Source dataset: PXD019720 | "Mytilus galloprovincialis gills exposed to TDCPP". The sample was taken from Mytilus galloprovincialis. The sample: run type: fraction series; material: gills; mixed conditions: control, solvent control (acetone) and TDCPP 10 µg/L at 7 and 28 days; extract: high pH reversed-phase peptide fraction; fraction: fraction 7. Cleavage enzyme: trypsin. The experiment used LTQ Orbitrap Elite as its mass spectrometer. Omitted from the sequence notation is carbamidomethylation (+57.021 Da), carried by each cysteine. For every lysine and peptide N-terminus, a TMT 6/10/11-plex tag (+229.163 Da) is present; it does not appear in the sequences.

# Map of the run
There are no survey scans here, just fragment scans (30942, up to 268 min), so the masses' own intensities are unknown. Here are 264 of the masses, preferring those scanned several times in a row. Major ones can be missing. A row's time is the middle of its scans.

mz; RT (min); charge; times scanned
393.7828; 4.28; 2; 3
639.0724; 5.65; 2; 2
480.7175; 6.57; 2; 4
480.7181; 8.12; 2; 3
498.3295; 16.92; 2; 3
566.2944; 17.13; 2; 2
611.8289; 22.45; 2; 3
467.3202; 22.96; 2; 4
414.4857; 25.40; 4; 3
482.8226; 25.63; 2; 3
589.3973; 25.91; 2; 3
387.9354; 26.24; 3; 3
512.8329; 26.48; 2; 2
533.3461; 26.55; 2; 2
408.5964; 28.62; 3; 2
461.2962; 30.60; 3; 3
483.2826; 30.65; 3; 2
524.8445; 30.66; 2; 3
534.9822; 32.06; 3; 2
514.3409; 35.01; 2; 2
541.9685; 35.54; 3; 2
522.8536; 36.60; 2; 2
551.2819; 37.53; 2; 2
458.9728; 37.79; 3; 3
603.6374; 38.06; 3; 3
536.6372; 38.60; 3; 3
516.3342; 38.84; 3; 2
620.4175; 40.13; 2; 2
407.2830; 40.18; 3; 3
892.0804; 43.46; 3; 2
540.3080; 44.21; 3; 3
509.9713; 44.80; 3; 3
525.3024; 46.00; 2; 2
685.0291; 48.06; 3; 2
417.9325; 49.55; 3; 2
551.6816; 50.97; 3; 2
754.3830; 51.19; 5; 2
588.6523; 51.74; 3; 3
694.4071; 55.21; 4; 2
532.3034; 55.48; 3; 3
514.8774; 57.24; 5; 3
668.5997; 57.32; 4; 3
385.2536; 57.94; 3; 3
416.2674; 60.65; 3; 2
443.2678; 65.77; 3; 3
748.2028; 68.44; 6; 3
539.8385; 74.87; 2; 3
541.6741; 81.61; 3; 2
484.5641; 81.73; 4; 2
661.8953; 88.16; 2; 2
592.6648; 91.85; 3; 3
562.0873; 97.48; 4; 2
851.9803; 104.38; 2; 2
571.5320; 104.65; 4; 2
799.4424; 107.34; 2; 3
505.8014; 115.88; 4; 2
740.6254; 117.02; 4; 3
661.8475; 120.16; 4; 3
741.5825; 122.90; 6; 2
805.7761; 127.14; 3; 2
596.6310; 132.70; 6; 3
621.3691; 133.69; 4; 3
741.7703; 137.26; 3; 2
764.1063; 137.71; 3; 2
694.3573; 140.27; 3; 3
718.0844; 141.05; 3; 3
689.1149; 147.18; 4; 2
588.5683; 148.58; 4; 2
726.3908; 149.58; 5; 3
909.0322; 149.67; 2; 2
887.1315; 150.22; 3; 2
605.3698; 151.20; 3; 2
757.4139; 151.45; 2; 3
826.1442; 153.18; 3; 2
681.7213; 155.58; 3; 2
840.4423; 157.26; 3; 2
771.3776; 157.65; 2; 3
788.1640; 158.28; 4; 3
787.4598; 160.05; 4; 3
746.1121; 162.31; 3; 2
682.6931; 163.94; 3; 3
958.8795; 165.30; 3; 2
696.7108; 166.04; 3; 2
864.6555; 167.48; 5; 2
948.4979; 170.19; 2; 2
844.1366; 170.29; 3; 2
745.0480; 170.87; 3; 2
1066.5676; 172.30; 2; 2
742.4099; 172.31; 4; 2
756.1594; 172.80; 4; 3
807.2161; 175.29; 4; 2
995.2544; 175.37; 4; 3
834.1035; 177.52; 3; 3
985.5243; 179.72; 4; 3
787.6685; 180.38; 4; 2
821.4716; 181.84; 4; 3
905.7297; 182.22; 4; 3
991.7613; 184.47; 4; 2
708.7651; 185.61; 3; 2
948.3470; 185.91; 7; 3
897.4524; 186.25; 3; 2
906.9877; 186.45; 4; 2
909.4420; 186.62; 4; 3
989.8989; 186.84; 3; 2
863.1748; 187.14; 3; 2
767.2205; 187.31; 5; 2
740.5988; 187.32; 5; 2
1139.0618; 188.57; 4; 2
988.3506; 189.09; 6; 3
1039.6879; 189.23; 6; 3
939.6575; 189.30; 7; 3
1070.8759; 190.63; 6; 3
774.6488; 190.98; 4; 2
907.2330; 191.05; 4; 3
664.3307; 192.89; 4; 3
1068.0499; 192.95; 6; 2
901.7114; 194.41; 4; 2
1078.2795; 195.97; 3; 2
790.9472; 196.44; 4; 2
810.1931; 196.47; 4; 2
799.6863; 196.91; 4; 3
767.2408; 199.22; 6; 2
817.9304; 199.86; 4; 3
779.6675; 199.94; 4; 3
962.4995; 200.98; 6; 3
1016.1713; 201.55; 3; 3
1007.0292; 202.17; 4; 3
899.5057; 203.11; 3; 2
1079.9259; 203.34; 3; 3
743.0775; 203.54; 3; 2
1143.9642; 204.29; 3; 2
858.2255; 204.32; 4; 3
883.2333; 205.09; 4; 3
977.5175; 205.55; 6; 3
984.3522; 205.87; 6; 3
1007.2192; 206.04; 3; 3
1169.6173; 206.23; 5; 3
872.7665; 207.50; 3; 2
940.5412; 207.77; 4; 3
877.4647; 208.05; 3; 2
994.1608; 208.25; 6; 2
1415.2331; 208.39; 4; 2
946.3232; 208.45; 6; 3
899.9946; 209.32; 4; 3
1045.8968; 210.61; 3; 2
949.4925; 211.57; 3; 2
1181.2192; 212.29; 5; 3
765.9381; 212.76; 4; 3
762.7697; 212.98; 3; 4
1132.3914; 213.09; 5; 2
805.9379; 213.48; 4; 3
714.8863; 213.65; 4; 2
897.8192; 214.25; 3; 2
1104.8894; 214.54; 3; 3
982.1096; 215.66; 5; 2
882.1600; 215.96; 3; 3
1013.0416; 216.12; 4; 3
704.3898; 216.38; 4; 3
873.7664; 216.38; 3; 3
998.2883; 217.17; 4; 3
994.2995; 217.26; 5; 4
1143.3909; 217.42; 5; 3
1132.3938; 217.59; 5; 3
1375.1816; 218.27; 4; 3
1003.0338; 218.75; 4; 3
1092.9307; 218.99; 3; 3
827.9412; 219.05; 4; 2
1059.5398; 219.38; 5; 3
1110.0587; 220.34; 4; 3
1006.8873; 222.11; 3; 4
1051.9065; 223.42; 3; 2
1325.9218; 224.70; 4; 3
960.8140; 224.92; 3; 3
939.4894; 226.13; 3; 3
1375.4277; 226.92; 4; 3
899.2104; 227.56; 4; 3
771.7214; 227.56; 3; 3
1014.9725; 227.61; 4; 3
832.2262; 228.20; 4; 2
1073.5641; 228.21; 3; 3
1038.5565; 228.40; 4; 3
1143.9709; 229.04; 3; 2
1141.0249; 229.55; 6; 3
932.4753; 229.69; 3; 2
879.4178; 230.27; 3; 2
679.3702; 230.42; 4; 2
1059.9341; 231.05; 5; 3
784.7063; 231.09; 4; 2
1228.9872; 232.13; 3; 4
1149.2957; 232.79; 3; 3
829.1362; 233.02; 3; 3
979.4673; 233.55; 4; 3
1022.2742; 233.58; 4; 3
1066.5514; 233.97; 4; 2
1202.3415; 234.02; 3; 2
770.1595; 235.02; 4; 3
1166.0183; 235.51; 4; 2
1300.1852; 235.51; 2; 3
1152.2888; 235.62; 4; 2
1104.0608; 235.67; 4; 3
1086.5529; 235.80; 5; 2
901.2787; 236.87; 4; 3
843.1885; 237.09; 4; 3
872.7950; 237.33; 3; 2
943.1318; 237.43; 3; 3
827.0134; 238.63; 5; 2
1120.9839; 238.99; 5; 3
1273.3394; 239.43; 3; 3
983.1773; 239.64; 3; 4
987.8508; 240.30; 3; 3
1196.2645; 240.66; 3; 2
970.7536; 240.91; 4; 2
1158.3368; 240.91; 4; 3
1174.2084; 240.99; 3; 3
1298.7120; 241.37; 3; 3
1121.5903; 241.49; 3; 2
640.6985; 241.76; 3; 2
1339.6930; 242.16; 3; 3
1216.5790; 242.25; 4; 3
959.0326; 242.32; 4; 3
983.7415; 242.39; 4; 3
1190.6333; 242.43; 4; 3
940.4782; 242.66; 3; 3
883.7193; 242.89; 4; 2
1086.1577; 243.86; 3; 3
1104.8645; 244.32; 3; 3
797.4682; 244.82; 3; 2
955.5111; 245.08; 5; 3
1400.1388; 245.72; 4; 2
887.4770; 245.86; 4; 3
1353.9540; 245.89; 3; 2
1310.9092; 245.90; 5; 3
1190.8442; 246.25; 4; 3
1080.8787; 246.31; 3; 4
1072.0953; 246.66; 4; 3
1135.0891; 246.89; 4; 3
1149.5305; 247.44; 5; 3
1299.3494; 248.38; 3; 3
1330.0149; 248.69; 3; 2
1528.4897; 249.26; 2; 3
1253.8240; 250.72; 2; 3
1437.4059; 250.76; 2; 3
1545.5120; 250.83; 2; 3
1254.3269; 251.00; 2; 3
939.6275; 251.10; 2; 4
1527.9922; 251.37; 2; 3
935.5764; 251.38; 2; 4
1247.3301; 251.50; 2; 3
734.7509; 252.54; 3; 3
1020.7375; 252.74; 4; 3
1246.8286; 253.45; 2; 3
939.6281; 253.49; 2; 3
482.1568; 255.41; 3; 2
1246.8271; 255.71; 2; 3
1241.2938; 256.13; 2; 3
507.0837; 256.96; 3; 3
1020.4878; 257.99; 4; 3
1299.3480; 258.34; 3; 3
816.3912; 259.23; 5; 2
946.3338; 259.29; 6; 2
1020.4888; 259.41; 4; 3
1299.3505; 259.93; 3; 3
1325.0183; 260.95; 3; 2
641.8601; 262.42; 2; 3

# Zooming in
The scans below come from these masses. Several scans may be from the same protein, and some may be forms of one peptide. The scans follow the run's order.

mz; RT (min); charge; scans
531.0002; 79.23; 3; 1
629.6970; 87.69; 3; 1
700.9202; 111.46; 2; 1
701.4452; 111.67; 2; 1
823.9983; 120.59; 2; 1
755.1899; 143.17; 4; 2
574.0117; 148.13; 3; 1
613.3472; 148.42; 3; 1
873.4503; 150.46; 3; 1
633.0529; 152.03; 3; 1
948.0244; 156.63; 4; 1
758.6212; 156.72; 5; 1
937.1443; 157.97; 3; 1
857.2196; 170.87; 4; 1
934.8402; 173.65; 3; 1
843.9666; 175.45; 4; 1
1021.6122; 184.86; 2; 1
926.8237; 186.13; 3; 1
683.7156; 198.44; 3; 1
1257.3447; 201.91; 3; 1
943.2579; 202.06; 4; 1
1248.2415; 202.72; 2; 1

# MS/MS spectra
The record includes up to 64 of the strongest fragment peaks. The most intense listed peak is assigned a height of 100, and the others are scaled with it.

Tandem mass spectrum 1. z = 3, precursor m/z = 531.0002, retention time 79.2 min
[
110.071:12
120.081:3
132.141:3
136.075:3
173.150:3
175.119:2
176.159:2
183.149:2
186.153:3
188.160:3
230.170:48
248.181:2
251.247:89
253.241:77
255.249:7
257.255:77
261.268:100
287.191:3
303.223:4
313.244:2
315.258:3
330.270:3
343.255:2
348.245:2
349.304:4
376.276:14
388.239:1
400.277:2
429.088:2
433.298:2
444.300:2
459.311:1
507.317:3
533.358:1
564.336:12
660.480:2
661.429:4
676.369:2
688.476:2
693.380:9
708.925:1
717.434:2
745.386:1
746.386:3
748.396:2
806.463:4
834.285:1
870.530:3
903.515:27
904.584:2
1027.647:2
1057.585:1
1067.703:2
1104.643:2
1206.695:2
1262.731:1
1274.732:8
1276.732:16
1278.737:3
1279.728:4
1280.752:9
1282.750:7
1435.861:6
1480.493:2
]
Peak labels:
mz,ion
376.276,y1
507.317,y2
564.336,y3
693.380,y4
806.463,y5
903.515,y6
688.476,b2
1027.647,b5
303.223,a1
660.480,a2
230.170,tag ion
Sequence: TKPLEGMK
Confidence: fairly high, 90%
From: Poly [ADP-ribose] polymerase (MGAL_10B060864, A0A8B6H758)

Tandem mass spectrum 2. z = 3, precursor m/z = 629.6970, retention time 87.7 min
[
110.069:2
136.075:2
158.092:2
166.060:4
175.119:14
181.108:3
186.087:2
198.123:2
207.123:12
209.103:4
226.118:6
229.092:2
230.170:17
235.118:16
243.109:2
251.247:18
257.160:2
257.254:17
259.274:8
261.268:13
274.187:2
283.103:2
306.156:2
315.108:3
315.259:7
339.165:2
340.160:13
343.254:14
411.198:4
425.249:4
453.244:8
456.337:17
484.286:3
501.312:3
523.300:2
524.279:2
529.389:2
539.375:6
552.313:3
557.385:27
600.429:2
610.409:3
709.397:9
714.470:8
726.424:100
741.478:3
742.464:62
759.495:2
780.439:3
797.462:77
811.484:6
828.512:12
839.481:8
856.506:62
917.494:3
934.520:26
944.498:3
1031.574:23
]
Peak labels:
mz,ion
175.119,y1
274.187,y2
501.312,y4
726.424,y6
797.462,y7
934.520,y8
1031.574,y9
343.254,b1
456.337,b2
557.385,b3
742.464,b5
856.506,b6
158.092,y1-NH3
257.160,y2-NH3
484.286,y4-NH3
709.397,y6-NH3
780.439,y7-NH3
917.494,y8-NH3
539.375,b3-H2O
610.409,b4-H2O
839.481,b6-NH3
315.259,a1
529.389,a3
714.470,a5
828.512,a6
181.108,int. HA-CO
186.087,int. AN
198.123,int. PQ-CO
207.123,int. PH-CO
209.103,int. HA
226.118,int. PQ
229.092,int. NN
235.118,int. PH
243.109,int. QN
306.156,int. PHA
340.160,int. PQN
411.198,int. APQN
453.244,int. PQNI
552.313,int. PQNIV
230.170,tag ion
Sequence: ILTANNPHAPQNIVR
Confidence: high, 99%
From: Dynein intermediate chain 1, axonemal (MGAL_10B006669, A0A8B6GJK9)

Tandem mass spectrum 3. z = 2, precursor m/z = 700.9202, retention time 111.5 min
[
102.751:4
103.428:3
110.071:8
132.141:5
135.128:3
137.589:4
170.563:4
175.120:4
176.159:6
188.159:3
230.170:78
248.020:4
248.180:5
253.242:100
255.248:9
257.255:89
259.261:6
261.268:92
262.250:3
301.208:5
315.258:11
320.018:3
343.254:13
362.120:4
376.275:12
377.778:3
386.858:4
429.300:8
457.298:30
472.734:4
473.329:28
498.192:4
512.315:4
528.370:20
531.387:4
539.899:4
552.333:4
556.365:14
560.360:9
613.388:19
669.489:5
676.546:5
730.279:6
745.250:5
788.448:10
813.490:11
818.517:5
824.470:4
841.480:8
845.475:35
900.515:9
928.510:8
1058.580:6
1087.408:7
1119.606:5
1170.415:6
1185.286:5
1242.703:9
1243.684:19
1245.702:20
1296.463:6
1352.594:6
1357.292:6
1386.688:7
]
Peak labels:
mz,ion
376.275,y1
473.329,y2
560.360,y3
788.448,y5
845.475,y6
1058.580,y8
343.254,b1
457.298,b2
556.365,b3
613.388,b4
841.480,b6
928.510,b7
315.258,a1
429.300,a2
528.370,a3
813.490,a6
900.515,a7
230.170,tag ion
Sequence: LNVGPMSPK
Confidence: high, 99%
From: DNA damage-inducible protein 1 (MGAL_10B029924, A0A8B6DRG1)

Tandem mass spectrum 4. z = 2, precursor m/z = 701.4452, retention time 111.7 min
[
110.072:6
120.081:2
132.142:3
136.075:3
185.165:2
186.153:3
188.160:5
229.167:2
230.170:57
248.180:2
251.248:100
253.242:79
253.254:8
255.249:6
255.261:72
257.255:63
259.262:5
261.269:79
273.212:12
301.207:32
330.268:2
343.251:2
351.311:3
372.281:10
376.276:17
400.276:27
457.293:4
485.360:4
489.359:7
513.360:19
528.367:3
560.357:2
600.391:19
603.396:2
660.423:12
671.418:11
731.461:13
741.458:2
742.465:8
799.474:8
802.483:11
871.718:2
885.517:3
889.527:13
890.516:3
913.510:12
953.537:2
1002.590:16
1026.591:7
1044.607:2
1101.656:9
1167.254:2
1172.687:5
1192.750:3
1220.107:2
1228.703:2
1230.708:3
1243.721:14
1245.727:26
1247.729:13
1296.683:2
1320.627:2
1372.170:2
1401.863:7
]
Peak labels:
mz,ion
376.276,y1
489.359,y2
603.396,y3
660.423,y4
731.461,y5
889.527,y7
301.207,b1
400.276,b2
513.360,b3
600.391,b4
742.465,b6
273.212,a1
372.281,a2
485.360,a3
230.170,tag ion
Sequence: AVLSAAGNLK
Confidence: high, 99%
From: Dynein axonemal heavy chain 7 (MGAL_10B016039, A0A8B6FCI2)

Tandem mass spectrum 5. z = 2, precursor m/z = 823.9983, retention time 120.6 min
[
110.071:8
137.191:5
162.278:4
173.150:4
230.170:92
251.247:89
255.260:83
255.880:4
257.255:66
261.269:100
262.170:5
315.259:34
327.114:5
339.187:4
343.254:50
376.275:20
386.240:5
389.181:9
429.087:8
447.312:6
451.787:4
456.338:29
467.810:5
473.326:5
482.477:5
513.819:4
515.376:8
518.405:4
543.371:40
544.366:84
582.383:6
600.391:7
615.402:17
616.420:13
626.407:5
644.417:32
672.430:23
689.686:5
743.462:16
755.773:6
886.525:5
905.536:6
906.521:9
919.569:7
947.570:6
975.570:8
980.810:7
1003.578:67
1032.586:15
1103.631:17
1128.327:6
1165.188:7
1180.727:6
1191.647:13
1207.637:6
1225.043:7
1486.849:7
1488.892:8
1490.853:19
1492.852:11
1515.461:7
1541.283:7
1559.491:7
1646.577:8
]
Peak labels:
mz,ion
376.275,y1
447.312,y2
544.366,y3
615.402,y4
672.430,y5
743.462,y6
906.521,y7
1003.578,y8
1191.647,y10
343.254,b1
456.338,b2
543.371,b3
644.417,b4
975.570,b7
1032.586,b8
1103.631,b9
626.407,b4-H2O
886.525,b6-H2O
315.259,a1
515.376,a3
616.420,a4
947.570,a7
389.181,int. PYAG
230.170,tag ion
Sequence: LISTPYAGAPAK
Confidence: high, 99%
From: Uncharacterized protein (MGAL_10B025606, A0A8B6HJK9)

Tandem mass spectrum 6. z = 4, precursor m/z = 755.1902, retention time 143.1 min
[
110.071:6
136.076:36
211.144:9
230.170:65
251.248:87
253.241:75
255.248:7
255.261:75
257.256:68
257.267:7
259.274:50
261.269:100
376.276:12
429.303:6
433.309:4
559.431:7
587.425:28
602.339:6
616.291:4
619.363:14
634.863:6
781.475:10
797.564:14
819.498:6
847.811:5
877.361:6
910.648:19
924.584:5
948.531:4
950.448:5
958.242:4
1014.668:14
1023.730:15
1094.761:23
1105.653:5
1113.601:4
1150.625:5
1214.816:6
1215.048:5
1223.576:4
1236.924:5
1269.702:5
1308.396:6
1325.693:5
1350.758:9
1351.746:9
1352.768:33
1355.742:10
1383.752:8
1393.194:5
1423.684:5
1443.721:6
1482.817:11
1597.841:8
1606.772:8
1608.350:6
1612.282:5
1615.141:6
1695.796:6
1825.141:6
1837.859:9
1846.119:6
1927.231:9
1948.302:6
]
Peak labels:
mz,ion
376.276,y1
619.363,y3
1105.653,y5
634.863,y6^2
1383.752,y7
1482.817,y8
1597.841,y9
587.425,b1
797.564,b3
910.648,b4
1023.730,b5
1094.761,b6
602.339,y3-NH3
948.531,b12-NH3^2
559.431,a1
136.076,immonium Y
230.170,tag ion
Sequence: KPLIIAYYDVDYEKNEK
Confidence: high, 99%
From: Protein disulfide-isomerase (MGAL_10B041861, A0A8B6G1S8)

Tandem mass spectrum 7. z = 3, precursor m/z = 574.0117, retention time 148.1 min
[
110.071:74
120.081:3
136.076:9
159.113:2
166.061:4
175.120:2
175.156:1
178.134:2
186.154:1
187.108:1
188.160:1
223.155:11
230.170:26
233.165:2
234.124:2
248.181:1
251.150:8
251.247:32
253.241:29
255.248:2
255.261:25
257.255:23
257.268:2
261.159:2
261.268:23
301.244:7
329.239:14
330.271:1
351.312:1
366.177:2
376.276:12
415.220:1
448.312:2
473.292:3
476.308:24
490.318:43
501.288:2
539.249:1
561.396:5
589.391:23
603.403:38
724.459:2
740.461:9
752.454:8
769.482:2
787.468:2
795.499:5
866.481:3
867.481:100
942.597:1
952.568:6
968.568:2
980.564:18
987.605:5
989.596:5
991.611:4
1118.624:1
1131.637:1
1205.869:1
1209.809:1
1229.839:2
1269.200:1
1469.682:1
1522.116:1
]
Peak labels:
mz,ion
376.276,y1
490.318,y2
603.403,y3
740.461,y4
968.568,y6
1131.637,y7
329.239,b1
476.308,b2
589.391,b3
752.454,b4
867.481,b5
980.564,b6
473.292,y2-NH3
301.244,a1
448.312,a2
561.396,a3
724.459,a4
952.568,a6
223.155,int. LH-CO
233.165,int. FI-CO
251.150,int. LH
261.159,int. FI
366.177,int. DLH
539.249,int. FIYD
110.071,immonium H
120.081,immonium F
136.076,immonium Y
230.170,tag ion
Sequence: VFIYDLHINK
Confidence: high, 99%
From: Dynein intermediate chain 1, axonemal (MGAL_10B006669, A0A8B6GJK9)

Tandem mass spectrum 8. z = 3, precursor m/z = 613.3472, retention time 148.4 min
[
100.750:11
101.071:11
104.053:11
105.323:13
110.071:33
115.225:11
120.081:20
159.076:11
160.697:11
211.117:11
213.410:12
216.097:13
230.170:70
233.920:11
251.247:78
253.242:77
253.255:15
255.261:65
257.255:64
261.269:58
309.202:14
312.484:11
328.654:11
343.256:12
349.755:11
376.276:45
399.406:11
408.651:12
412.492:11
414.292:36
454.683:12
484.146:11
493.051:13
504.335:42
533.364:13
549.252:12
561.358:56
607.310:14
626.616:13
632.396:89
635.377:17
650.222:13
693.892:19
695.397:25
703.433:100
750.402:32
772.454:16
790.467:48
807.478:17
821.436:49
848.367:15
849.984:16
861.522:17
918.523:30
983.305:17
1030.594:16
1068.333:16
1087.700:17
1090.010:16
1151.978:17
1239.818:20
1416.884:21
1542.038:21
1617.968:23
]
Peak labels:
mz,ion
376.276,y1
504.335,y2
635.377,y3
750.402,y4
821.436,y5
343.256,b1
414.292,b2
561.358,b3
632.396,b4
703.433,b5
790.467,b6
918.523,b7
772.454,b6-H2O
533.364,a3
101.071,immonium Q
104.053,immonium M
120.081,immonium F
230.170,tag ion
Sequence: LAFAASQVADMQK
Confidence: high, 99%
From: Dynein axonemal heavy chain 7 (MGAL_10B016039, A0A8B6FCI2)

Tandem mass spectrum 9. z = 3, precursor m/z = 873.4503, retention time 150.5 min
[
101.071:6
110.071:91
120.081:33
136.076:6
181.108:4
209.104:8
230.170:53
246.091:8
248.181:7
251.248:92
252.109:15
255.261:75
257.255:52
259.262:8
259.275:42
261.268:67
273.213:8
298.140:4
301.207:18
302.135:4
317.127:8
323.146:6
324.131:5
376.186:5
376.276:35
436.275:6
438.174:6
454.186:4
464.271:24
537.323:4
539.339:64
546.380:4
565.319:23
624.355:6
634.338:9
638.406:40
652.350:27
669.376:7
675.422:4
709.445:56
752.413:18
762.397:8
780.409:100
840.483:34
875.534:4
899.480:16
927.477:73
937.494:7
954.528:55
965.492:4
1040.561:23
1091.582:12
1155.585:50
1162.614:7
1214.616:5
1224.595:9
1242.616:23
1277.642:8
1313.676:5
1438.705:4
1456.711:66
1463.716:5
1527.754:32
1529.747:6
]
Peak labels:
mz,ion
376.276,y1
539.339,y2
638.406,y3
709.445,y4
840.483,y5
954.528,y6
1091.582,y7
1162.614,y8
1277.642,y9
301.207,b1
464.271,b2
565.319,b3
652.350,b4
780.409,b5
927.477,b6
1040.561,b7
1155.585,b8
1242.616,b9
1456.711,b11
1527.754,b12
937.494,y6-NH3
634.338,b4-H2O
762.397,b5-H2O
1438.705,b11-H2O
273.213,a1
436.275,a2
537.323,a3
624.355,a4
752.413,a5
899.480,a6
181.108,int. AH-CO
209.104,int. AH
246.091,int. NM
252.109,int. HN
302.135,int. DSV
317.127,int. NMA
323.146,int. AHN
324.131,int. DAH
376.186,int. FLD
438.174,int. DAHN
454.186,int. AHNM
101.071,immonium Q
110.071,immonium H
120.081,immonium F
136.076,immonium Y
230.170,tag ion
Sequence: AYTSQFLDSVDAHNMAVYK
Confidence: high, 99%
From: Dynein intermediate chain 1, axonemal (MGAL_10B006669, A0A8B6GJK9)

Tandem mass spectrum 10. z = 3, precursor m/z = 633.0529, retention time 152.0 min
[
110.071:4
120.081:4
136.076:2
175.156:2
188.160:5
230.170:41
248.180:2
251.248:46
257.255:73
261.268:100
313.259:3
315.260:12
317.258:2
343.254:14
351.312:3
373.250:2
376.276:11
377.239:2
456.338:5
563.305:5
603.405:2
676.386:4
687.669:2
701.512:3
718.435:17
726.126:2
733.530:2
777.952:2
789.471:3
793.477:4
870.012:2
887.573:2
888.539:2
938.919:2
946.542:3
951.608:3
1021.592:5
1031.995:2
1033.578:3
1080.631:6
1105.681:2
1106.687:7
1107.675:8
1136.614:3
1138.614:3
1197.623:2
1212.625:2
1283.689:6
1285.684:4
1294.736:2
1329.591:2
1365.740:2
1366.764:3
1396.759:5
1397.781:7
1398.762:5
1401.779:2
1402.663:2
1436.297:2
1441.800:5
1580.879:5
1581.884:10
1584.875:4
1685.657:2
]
Peak labels:
mz,ion
376.276,y1
733.530,y2
951.608,y4
1294.736,y7
1441.800,y8
777.952,y9^2
343.254,b1
456.338,b2
603.405,b3
718.435,b4
946.542,b6
1033.578,b7
315.260,a1
120.081,immonium F
230.170,tag ion
Sequence: IIFDVESMKK
Confidence: high, 99%
From: Poly [ADP-ribose] polymerase (MGAL_10B060864, A0A8B6H758)

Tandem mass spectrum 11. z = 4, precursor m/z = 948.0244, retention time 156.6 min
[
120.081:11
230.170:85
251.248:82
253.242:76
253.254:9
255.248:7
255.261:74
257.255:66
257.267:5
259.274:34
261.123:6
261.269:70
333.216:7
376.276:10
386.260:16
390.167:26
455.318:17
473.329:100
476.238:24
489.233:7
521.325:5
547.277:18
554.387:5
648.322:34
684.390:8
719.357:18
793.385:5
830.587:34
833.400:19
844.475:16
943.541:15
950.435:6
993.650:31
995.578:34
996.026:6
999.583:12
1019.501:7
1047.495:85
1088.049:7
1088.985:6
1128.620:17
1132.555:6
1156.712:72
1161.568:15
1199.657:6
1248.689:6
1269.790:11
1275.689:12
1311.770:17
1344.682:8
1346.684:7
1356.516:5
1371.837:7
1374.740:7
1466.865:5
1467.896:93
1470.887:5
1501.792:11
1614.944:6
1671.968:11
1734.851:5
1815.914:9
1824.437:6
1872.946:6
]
Peak labels:
mz,ion
376.276,y1
473.329,y2
830.587,y3
993.650,y4
1156.712,y5
1269.790,y6
1467.896,y8
476.238,b2
547.277,b3
648.322,b4
719.357,b5
833.400,b6
1047.495,b8
1501.792,b10
1088.049,b16^2
455.318,y2-H2O
1872.946,b13-H2O
333.216,a1
1019.501,a8
261.123,int. PY
390.167,int. PYE
489.233,int. PYEV
521.325,int. YK
554.387,int. VPK
684.390,int. YYK
844.475,int. PKPYE
943.541,int. PKPYEV
995.578,int. PTIYYK
120.081,immonium F
230.170,tag ion
Sequence: MDATANDVPKPYEVQGFPTIYYKPK
Confidence: high, 99%
From: Protein disulfide-isomerase (MGAL_10B041861, A0A8B6G1S8)

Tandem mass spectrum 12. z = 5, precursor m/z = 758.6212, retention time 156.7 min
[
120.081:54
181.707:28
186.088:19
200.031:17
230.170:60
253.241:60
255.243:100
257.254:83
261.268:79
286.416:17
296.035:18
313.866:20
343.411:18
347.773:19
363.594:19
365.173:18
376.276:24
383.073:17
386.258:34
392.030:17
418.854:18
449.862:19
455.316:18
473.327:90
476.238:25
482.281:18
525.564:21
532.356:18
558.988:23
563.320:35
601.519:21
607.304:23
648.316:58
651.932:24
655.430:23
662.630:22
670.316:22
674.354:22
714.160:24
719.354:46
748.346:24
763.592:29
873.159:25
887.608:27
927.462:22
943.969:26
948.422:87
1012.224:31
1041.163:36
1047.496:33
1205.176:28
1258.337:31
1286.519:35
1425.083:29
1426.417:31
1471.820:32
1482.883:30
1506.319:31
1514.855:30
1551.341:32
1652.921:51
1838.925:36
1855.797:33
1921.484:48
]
Same neutral mass as scan 11, at another charge and at about the same time. Recurring here: that scan's b2, b4, b5, b8, y1 and y2.
Peak labels:
mz,ion
376.276,y1
473.327,y2
476.238,b2
648.316,b4
719.354,b5
948.422,b7
1047.496,b8
455.316,y2-H2O
120.081,immonium F
230.170,tag ion
Sequence: MDATANDVPKPYEVQGFPTIYYKPK
Confidence: fairly high, 90%
From: Protein disulfide-isomerase (MGAL_10B041861, A0A8B6G1S8)

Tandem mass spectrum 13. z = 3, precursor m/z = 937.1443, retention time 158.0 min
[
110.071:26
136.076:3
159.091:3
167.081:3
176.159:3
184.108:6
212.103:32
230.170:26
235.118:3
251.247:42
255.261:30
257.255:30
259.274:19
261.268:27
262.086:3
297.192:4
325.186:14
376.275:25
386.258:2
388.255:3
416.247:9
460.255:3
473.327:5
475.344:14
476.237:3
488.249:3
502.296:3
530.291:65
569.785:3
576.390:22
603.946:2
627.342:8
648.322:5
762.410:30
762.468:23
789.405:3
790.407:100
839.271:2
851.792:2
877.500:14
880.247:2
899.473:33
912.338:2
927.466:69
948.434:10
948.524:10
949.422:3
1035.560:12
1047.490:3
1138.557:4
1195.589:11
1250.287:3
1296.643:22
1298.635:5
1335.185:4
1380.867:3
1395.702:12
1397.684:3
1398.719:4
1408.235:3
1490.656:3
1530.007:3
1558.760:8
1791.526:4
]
Peak labels:
mz,ion
376.275,y1
475.344,y2
576.390,y3
762.468,y4
877.500,y5
948.524,y6
1035.560,y7
1195.589,y8
1296.643,y9
1395.702,y10
1558.760,y11
416.247,b1
530.291,b2
627.342,b3
790.407,b4
927.466,b5
1138.557,b7
569.785,b7^2
1397.684,b9-NH3
388.255,a1
502.296,a2
762.410,a4
899.473,a5
184.108,int. NP-CO
212.103,int. NP
235.118,int. HP
262.086,int. TC
325.186,int. PNI
488.249,int. PNIY
110.071,immonium H
136.076,immonium Y
159.091,immonium W
230.170,tag ion
Sequence: WNPYHPNIYVTCSADWTVK
Confidence: high, 99%
From: Dynein intermediate chain 1, axonemal (MGAL_10B006669, A0A8B6GJK9)

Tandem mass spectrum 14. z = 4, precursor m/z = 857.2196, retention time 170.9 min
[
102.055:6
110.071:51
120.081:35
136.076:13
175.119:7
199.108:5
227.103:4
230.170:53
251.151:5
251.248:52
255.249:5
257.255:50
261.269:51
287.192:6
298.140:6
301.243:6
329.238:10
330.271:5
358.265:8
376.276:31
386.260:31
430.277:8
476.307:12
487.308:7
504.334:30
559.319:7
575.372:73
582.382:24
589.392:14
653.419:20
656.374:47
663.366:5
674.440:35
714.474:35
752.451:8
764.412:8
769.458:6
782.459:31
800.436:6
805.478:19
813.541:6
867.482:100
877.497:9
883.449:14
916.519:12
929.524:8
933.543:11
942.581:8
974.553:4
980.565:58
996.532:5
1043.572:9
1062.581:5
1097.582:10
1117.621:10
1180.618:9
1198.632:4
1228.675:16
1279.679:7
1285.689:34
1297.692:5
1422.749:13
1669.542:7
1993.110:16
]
Against scan 7, this peptide measures about 1705.84 Da heavier. The peaks in common include that scan's b1, b2, b3, b4, b5, b6 and y1.
Peak labels:
mz,ion
376.276,y1
504.334,y2
575.372,y3
674.440,y4
805.478,y5
933.543,y6
1062.581,y7
329.238,b1
476.307,b2
589.392,b3
752.451,b4
867.482,b5
980.565,b6
1117.621,b7
559.319,b7^2
358.265,y1-H2O
487.308,y2-NH3
916.519,y6-NH3
301.243,a1
199.108,int. EP-CO
227.103,int. EP
251.151,int. LH
764.412,int. NKYE
102.055,immonium E
110.071,immonium H
120.081,immonium F
136.076,immonium Y
230.170,tag ion
Sequence: VFIYDLHINKYEPLCEQMVAQK
Confidence: high, 99%
From: Dynein intermediate chain 1, axonemal (MGAL_10B006669, A0A8B6GJK9)

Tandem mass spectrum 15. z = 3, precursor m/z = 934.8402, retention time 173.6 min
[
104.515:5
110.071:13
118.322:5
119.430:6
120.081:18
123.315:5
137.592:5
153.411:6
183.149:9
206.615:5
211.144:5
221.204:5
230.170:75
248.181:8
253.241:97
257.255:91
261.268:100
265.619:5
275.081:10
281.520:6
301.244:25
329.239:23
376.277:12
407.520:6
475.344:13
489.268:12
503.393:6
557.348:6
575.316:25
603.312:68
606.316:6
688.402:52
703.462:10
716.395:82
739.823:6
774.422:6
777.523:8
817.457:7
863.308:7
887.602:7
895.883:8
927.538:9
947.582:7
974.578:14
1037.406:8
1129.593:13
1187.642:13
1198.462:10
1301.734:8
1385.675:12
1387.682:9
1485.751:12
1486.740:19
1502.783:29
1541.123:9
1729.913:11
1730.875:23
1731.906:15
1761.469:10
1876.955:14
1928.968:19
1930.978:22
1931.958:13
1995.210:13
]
Peak labels:
mz,ion
376.277,y1
475.344,y2
703.462,y4
974.578,y6
1502.783,y11
1729.913,y14
1876.955,y15
329.239,b1
489.268,b2
603.312,b3
716.395,b4
1187.642,b9
1129.593,y8-NH3
1485.751,y11-NH3
301.244,a1
575.316,a3
688.402,a4
120.081,immonium F
230.170,tag ion
Sequence: VCNIPLFGGLPCVGDRDEVVK
Confidence: high, 99%
From: Hemicentin (MGAL_10B049538, A0A8B6E448)

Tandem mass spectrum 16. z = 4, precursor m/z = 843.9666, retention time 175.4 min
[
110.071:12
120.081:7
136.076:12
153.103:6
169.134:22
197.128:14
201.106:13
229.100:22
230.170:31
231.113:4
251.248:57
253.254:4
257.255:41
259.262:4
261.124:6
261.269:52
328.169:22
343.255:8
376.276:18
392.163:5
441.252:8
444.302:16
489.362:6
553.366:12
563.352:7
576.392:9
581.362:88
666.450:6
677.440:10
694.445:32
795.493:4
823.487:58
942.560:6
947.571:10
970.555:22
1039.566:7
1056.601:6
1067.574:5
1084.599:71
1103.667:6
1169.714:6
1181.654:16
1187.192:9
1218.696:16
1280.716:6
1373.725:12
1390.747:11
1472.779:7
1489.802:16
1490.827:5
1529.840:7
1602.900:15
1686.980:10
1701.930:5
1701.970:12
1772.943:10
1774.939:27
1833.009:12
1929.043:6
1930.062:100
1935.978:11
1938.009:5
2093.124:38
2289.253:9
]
Peak labels:
mz,ion
376.276,y1
489.362,y2
576.392,y3
677.440,y4
947.571,y7
1103.667,y8
1218.696,y9
1390.747,y11
1602.900,y13
1701.970,y14
1833.009,y15
1930.062,y16
2093.124,y17
2289.253,y19
343.255,b1
444.302,b2
581.362,b3
694.445,b4
823.487,b5
970.555,b6
1084.599,b7
1181.654,b8
1280.716,b9
1373.725,y11-NH3
1472.779,y12-NH3
563.352,b3-H2O
1067.574,b7-NH3
553.366,a3
666.450,a4
795.493,a5
942.560,a6
1056.601,a7
169.134,int. PV-CO
197.128,int. PV
201.106,int. PM-CO
229.100,int. PM
261.124,int. YP
328.169,int. PMV
392.163,int. YPM
441.252,int. PMVI
110.071,immonium H
120.081,immonium F
136.076,immonium Y
230.170,tag ion
Sequence: LTHIEFNPVYPMVIVGDDRGNVTSLK
Confidence: high, 99%
From: Dynein intermediate chain 1, axonemal (MGAL_10B006669, A0A8B6GJK9)

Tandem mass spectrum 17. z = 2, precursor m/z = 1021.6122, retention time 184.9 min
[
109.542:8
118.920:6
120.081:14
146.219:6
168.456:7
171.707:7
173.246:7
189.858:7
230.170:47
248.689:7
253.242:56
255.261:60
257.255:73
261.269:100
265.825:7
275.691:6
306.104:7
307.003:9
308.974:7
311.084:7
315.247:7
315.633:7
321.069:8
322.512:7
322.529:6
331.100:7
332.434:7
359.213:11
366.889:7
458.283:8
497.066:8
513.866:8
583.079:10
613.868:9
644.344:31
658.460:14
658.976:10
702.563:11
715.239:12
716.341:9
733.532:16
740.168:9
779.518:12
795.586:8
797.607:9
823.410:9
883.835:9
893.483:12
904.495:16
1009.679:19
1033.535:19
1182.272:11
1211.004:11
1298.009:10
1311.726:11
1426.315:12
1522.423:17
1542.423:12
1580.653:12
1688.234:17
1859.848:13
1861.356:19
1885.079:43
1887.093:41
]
Peak labels:
mz,ion
733.532,y2
1009.679,y4
359.213,b1
458.283,b2
644.344,b4
904.495,b6
1033.535,b7
120.081,immonium F
230.170,tag ion
Sequence: EVADFLEYLKK
Confidence: fairly high, 90%
From: Protein disulfide-isomerase (MGAL_10B041861, A0A8B6G1S8)

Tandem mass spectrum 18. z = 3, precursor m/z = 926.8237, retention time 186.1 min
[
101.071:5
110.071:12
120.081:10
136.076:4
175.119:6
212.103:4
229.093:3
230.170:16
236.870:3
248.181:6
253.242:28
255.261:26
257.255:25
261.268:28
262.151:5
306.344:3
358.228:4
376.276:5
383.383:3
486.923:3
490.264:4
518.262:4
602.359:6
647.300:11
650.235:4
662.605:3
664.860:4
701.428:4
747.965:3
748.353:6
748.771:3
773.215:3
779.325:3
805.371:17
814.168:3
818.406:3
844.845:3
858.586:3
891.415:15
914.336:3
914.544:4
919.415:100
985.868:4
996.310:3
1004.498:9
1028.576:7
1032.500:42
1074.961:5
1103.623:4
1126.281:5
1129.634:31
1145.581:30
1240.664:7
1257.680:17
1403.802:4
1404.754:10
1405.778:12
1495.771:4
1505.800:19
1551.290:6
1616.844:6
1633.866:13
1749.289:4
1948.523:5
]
Peak labels:
mz,ion
175.119,y1
262.151,y2
602.359,y5
701.428,y6
914.544,y8
1028.576,y9
1129.634,y10
1257.680,y11
1404.754,y12
1505.800,y13
1633.866,y14
358.228,b1
518.262,b2
647.300,b3
748.353,b4
805.371,b5
919.415,b6
1032.500,b7
1145.581,b8
1240.664,y11-NH3
1616.844,y14-NH3
490.264,a2
891.415,a6
1004.498,a7
229.093,int. NN
101.071,immonium Q
120.081,immonium F
230.170,tag ion
Sequence: QCETGNILQTFQTNNVVQLVSR
Confidence: fairly high, 90%
From: Uncharacterized protein (MGAL_10B025606, A0A8B6HJK9)

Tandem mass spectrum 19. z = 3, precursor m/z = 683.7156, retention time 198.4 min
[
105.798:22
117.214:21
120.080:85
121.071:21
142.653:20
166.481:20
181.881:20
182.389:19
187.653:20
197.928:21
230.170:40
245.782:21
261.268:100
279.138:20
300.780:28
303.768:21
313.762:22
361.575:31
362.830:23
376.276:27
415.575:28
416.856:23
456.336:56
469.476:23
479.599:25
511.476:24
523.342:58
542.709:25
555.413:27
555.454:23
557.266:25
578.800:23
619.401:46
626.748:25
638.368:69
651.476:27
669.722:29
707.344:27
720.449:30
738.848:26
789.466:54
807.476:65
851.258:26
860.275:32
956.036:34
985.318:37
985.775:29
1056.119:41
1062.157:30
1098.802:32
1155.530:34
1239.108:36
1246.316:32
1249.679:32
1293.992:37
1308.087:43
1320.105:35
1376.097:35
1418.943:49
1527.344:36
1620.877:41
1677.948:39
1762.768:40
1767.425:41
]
Peak labels:
mz,ion
376.276,y1
523.342,y2
638.368,y3
456.336,b2
619.401,b3
720.449,b4
807.476,b5
789.466,b5-H2O
120.080,immonium F
230.170,tag ion
Sequence: LLYTSFTDQLDFK
Confidence: fairly high, 95%
From: Uncharacterized protein (MGAL_10B044265, A0A8B6BHE2)

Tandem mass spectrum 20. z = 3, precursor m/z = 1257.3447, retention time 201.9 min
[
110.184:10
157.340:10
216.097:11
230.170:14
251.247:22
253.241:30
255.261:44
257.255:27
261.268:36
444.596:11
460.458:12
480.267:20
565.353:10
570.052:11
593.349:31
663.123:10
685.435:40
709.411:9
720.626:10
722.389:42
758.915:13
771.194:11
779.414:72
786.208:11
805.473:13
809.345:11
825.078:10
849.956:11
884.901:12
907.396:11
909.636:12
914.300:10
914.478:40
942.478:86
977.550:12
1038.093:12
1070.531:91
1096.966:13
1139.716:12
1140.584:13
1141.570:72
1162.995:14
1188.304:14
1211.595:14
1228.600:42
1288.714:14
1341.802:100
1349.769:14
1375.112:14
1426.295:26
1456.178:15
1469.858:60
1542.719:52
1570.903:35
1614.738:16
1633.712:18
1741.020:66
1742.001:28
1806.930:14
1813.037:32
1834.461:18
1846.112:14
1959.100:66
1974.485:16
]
Peak labels:
mz,ion
685.435,y6
1341.802,y10
1469.858,y12
1570.903,y13
1741.020,y15
1959.100,y17
480.267,b2
593.349,b3
722.389,b4
779.414,b5
942.478,b6
1070.531,b7
1141.570,b8
1228.600,b9
1542.719,b12
1139.716,y8-H2O
565.353,a3
914.478,a6
216.097,int. SQ
230.170,tag ion
Sequence: SYIEGYQASQADAVVFAGLTGAPSKDLVNALR
Confidence: fairly high, 90%
From: Elongation factor 1-beta (MGAL_10B089654, A0A8B6H785)

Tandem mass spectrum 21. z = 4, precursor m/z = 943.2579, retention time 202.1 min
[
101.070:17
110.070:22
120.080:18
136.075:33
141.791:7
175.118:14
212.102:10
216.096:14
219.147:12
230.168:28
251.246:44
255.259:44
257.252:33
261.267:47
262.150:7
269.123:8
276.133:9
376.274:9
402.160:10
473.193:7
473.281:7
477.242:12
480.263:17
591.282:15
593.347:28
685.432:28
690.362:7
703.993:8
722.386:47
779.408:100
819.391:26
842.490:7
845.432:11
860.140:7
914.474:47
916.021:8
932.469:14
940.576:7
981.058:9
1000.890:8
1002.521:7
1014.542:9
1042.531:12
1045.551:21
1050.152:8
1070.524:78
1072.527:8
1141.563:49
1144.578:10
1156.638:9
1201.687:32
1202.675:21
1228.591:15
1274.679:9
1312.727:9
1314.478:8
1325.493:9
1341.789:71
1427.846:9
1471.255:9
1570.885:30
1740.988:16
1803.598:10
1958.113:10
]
The same neutral mass as scan 20, in a different charge state and at about the same time. Recurring here: scan 20's b5, b7, b8, b9, y6, y10, y13 and y15.
Peak labels:
mz,ion
175.118,y1
473.281,y4
685.432,y6
1341.789,y10
1570.885,y13
842.490,y14^2
1740.988,y15
480.263,b2
593.347,b3
722.386,b4
779.408,b5
1070.524,b7
1141.563,b8
1228.591,b9
1042.531,a7
216.096,int. SQ
276.133,int. FAG
402.160,int. SQAD
101.070,immonium Q
120.080,immonium F
136.075,immonium Y
230.168,tag ion
Sequence: SYIEGYQASQADAVVFAGLTGAPSKDLVNALR
Confidence: fairly high, 90%
From: Elongation factor 1-beta (MGAL_10B089654, A0A8B6H785)

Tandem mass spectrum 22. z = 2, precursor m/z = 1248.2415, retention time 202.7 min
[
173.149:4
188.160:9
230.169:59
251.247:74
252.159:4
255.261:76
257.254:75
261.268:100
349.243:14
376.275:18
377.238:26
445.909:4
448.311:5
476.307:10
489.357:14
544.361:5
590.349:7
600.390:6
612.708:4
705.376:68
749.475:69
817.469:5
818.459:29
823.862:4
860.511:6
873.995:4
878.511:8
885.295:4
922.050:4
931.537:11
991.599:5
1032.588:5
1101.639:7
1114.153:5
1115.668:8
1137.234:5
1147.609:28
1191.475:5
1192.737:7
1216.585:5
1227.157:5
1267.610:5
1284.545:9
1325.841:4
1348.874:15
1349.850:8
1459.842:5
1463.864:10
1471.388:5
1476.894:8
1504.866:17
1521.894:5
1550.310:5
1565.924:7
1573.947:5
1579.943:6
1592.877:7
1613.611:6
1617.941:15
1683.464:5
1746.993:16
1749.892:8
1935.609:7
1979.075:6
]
Peak labels:
mz,ion
376.275,y1
489.357,y2
749.475,y4
878.511,y5
991.599,y6
1348.874,y7
1463.864,y8
377.238,b1
476.307,b2
590.349,b3
705.376,b4
818.459,b5
931.537,b6
1032.588,b7
1147.609,b8
1504.866,b9
1617.941,b10
1746.993,b11
873.995,b11^2
860.511,y5-H2O
349.243,a1
448.311,a2
600.390,int. KLE
230.169,tag ion
Sequence: FVNDLLTDKLEPYLK
Confidence: high, 99%
From: Protein disulfide-isomerase (MGAL_10B041861, A0A8B6G1S8)

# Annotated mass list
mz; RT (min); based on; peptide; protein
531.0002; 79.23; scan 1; TKPLEGMK; Poly [ADP-ribose] polymerase (A0A8B6H758)
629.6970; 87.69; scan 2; ILTANNPHAPQNIVR; Dynein intermediate chain 1, axonemal (A0A8B6GJK9)
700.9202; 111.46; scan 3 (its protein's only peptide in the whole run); LNVGPMSPK; DNA damage-inducible protein 1 (A0A8B6DRG1) (rests on one peptide)
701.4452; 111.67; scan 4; AVLSAAGNLK; Dynein axonemal heavy chain 7 (A0A8B6FCI2)
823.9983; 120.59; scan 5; LISTPYAGAPAK; Uncharacterized protein (A0A8B6HJK9)
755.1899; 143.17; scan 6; KPLIIAYYDVDYEKNEK; Protein disulfide-isomerase (A0A8B6G1S8)
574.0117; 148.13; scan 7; VFIYDLHINK; Dynein intermediate chain 1, axonemal (A0A8B6GJK9)
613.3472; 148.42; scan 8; LAFAASQVADMQK; Dynein axonemal heavy chain 7 (A0A8B6FCI2)
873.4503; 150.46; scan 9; AYTSQFLDSVDAHNMAVYK; Dynein intermediate chain 1, axonemal (A0A8B6GJK9)
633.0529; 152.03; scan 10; IIFDVESMKK; Poly [ADP-ribose] polymerase (A0A8B6H758)
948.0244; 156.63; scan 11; MDATANDVPKPYEVQGFPTIYYKPK; Protein disulfide-isomerase (A0A8B6G1S8)
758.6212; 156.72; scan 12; MDATANDVPKPYEVQGFPTIYYKPK; Protein disulfide-isomerase (A0A8B6G1S8)
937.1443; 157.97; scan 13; WNPYHPNIYVTCSADWTVK; Dynein intermediate chain 1, axonemal (A0A8B6GJK9)
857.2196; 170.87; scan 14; VFIYDLHINKYEPLCEQMVAQK; Dynein intermediate chain 1, axonemal (A0A8B6GJK9)
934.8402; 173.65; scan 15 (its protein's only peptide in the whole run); VCNIPLFGGLPCVGDRDEVVK; Hemicentin (A0A8B6E448) (rests on one peptide)
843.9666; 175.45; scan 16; LTHIEFNPVYPMVIVGDDRGNVTSLK; Dynein intermediate chain 1, axonemal (A0A8B6GJK9)
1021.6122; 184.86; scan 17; EVADFLEYLKK; Protein disulfide-isomerase (A0A8B6G1S8)
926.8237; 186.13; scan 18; QCETGNILQTFQTNNVVQLVSR; Uncharacterized protein (A0A8B6HJK9)
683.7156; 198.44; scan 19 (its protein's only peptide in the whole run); LLYTSFTDQLDFK; Uncharacterized protein (A0A8B6BHE2) (rests on one peptide)
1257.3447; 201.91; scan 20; SYIEGYQASQADAVVFAGLTGAPSKDLVNALR; Elongation factor 1-beta (A0A8B6H785)
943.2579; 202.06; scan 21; SYIEGYQASQADAVVFAGLTGAPSKDLVNALR; Elongation factor 1-beta (A0A8B6H785)
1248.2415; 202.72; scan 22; FVNDLLTDKLEPYLK; Protein disulfide-isomerase (A0A8B6G1S8)

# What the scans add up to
- Scans 1 and 10: 2 peptides of Poly [ADP-ribose] polymerase (MGAL_10B060864, A0A8B6H758). These scans cover residues 370-377 and 652-661 of its 988 residues.
- Scans 2, 7, 9, 13, 14 and 16: 6 peptides of Dynein intermediate chain 1, axonemal (MGAL_10B006669, A0A8B6GJK9). These scans cover residues 72-86, 521-539, 542-560, 616-637 and 642-667 of its 715 residues.
- Scans 4 and 8: 2 peptides of Dynein axonemal heavy chain 7 (MGAL_10B016039, A0A8B6FCI2). These scans cover residues 1494-1503 and 2575-2587 of its 4006 residues.
- Scans 5 and 18: 2 peptides of Uncharacterized protein (MGAL_10B025606, A0A8B6HJK9). These scans cover residues 75-96 and 220-231 of its 232 residues.
- Scans 6, 11, 12, 17 and 22: 4 peptides of Protein disulfide-isomerase (MGAL_10B041861, A0A8B6G1S8). These scans cover residues 247-263, 338-352, 420-444 and 458-468 of its 492 residues.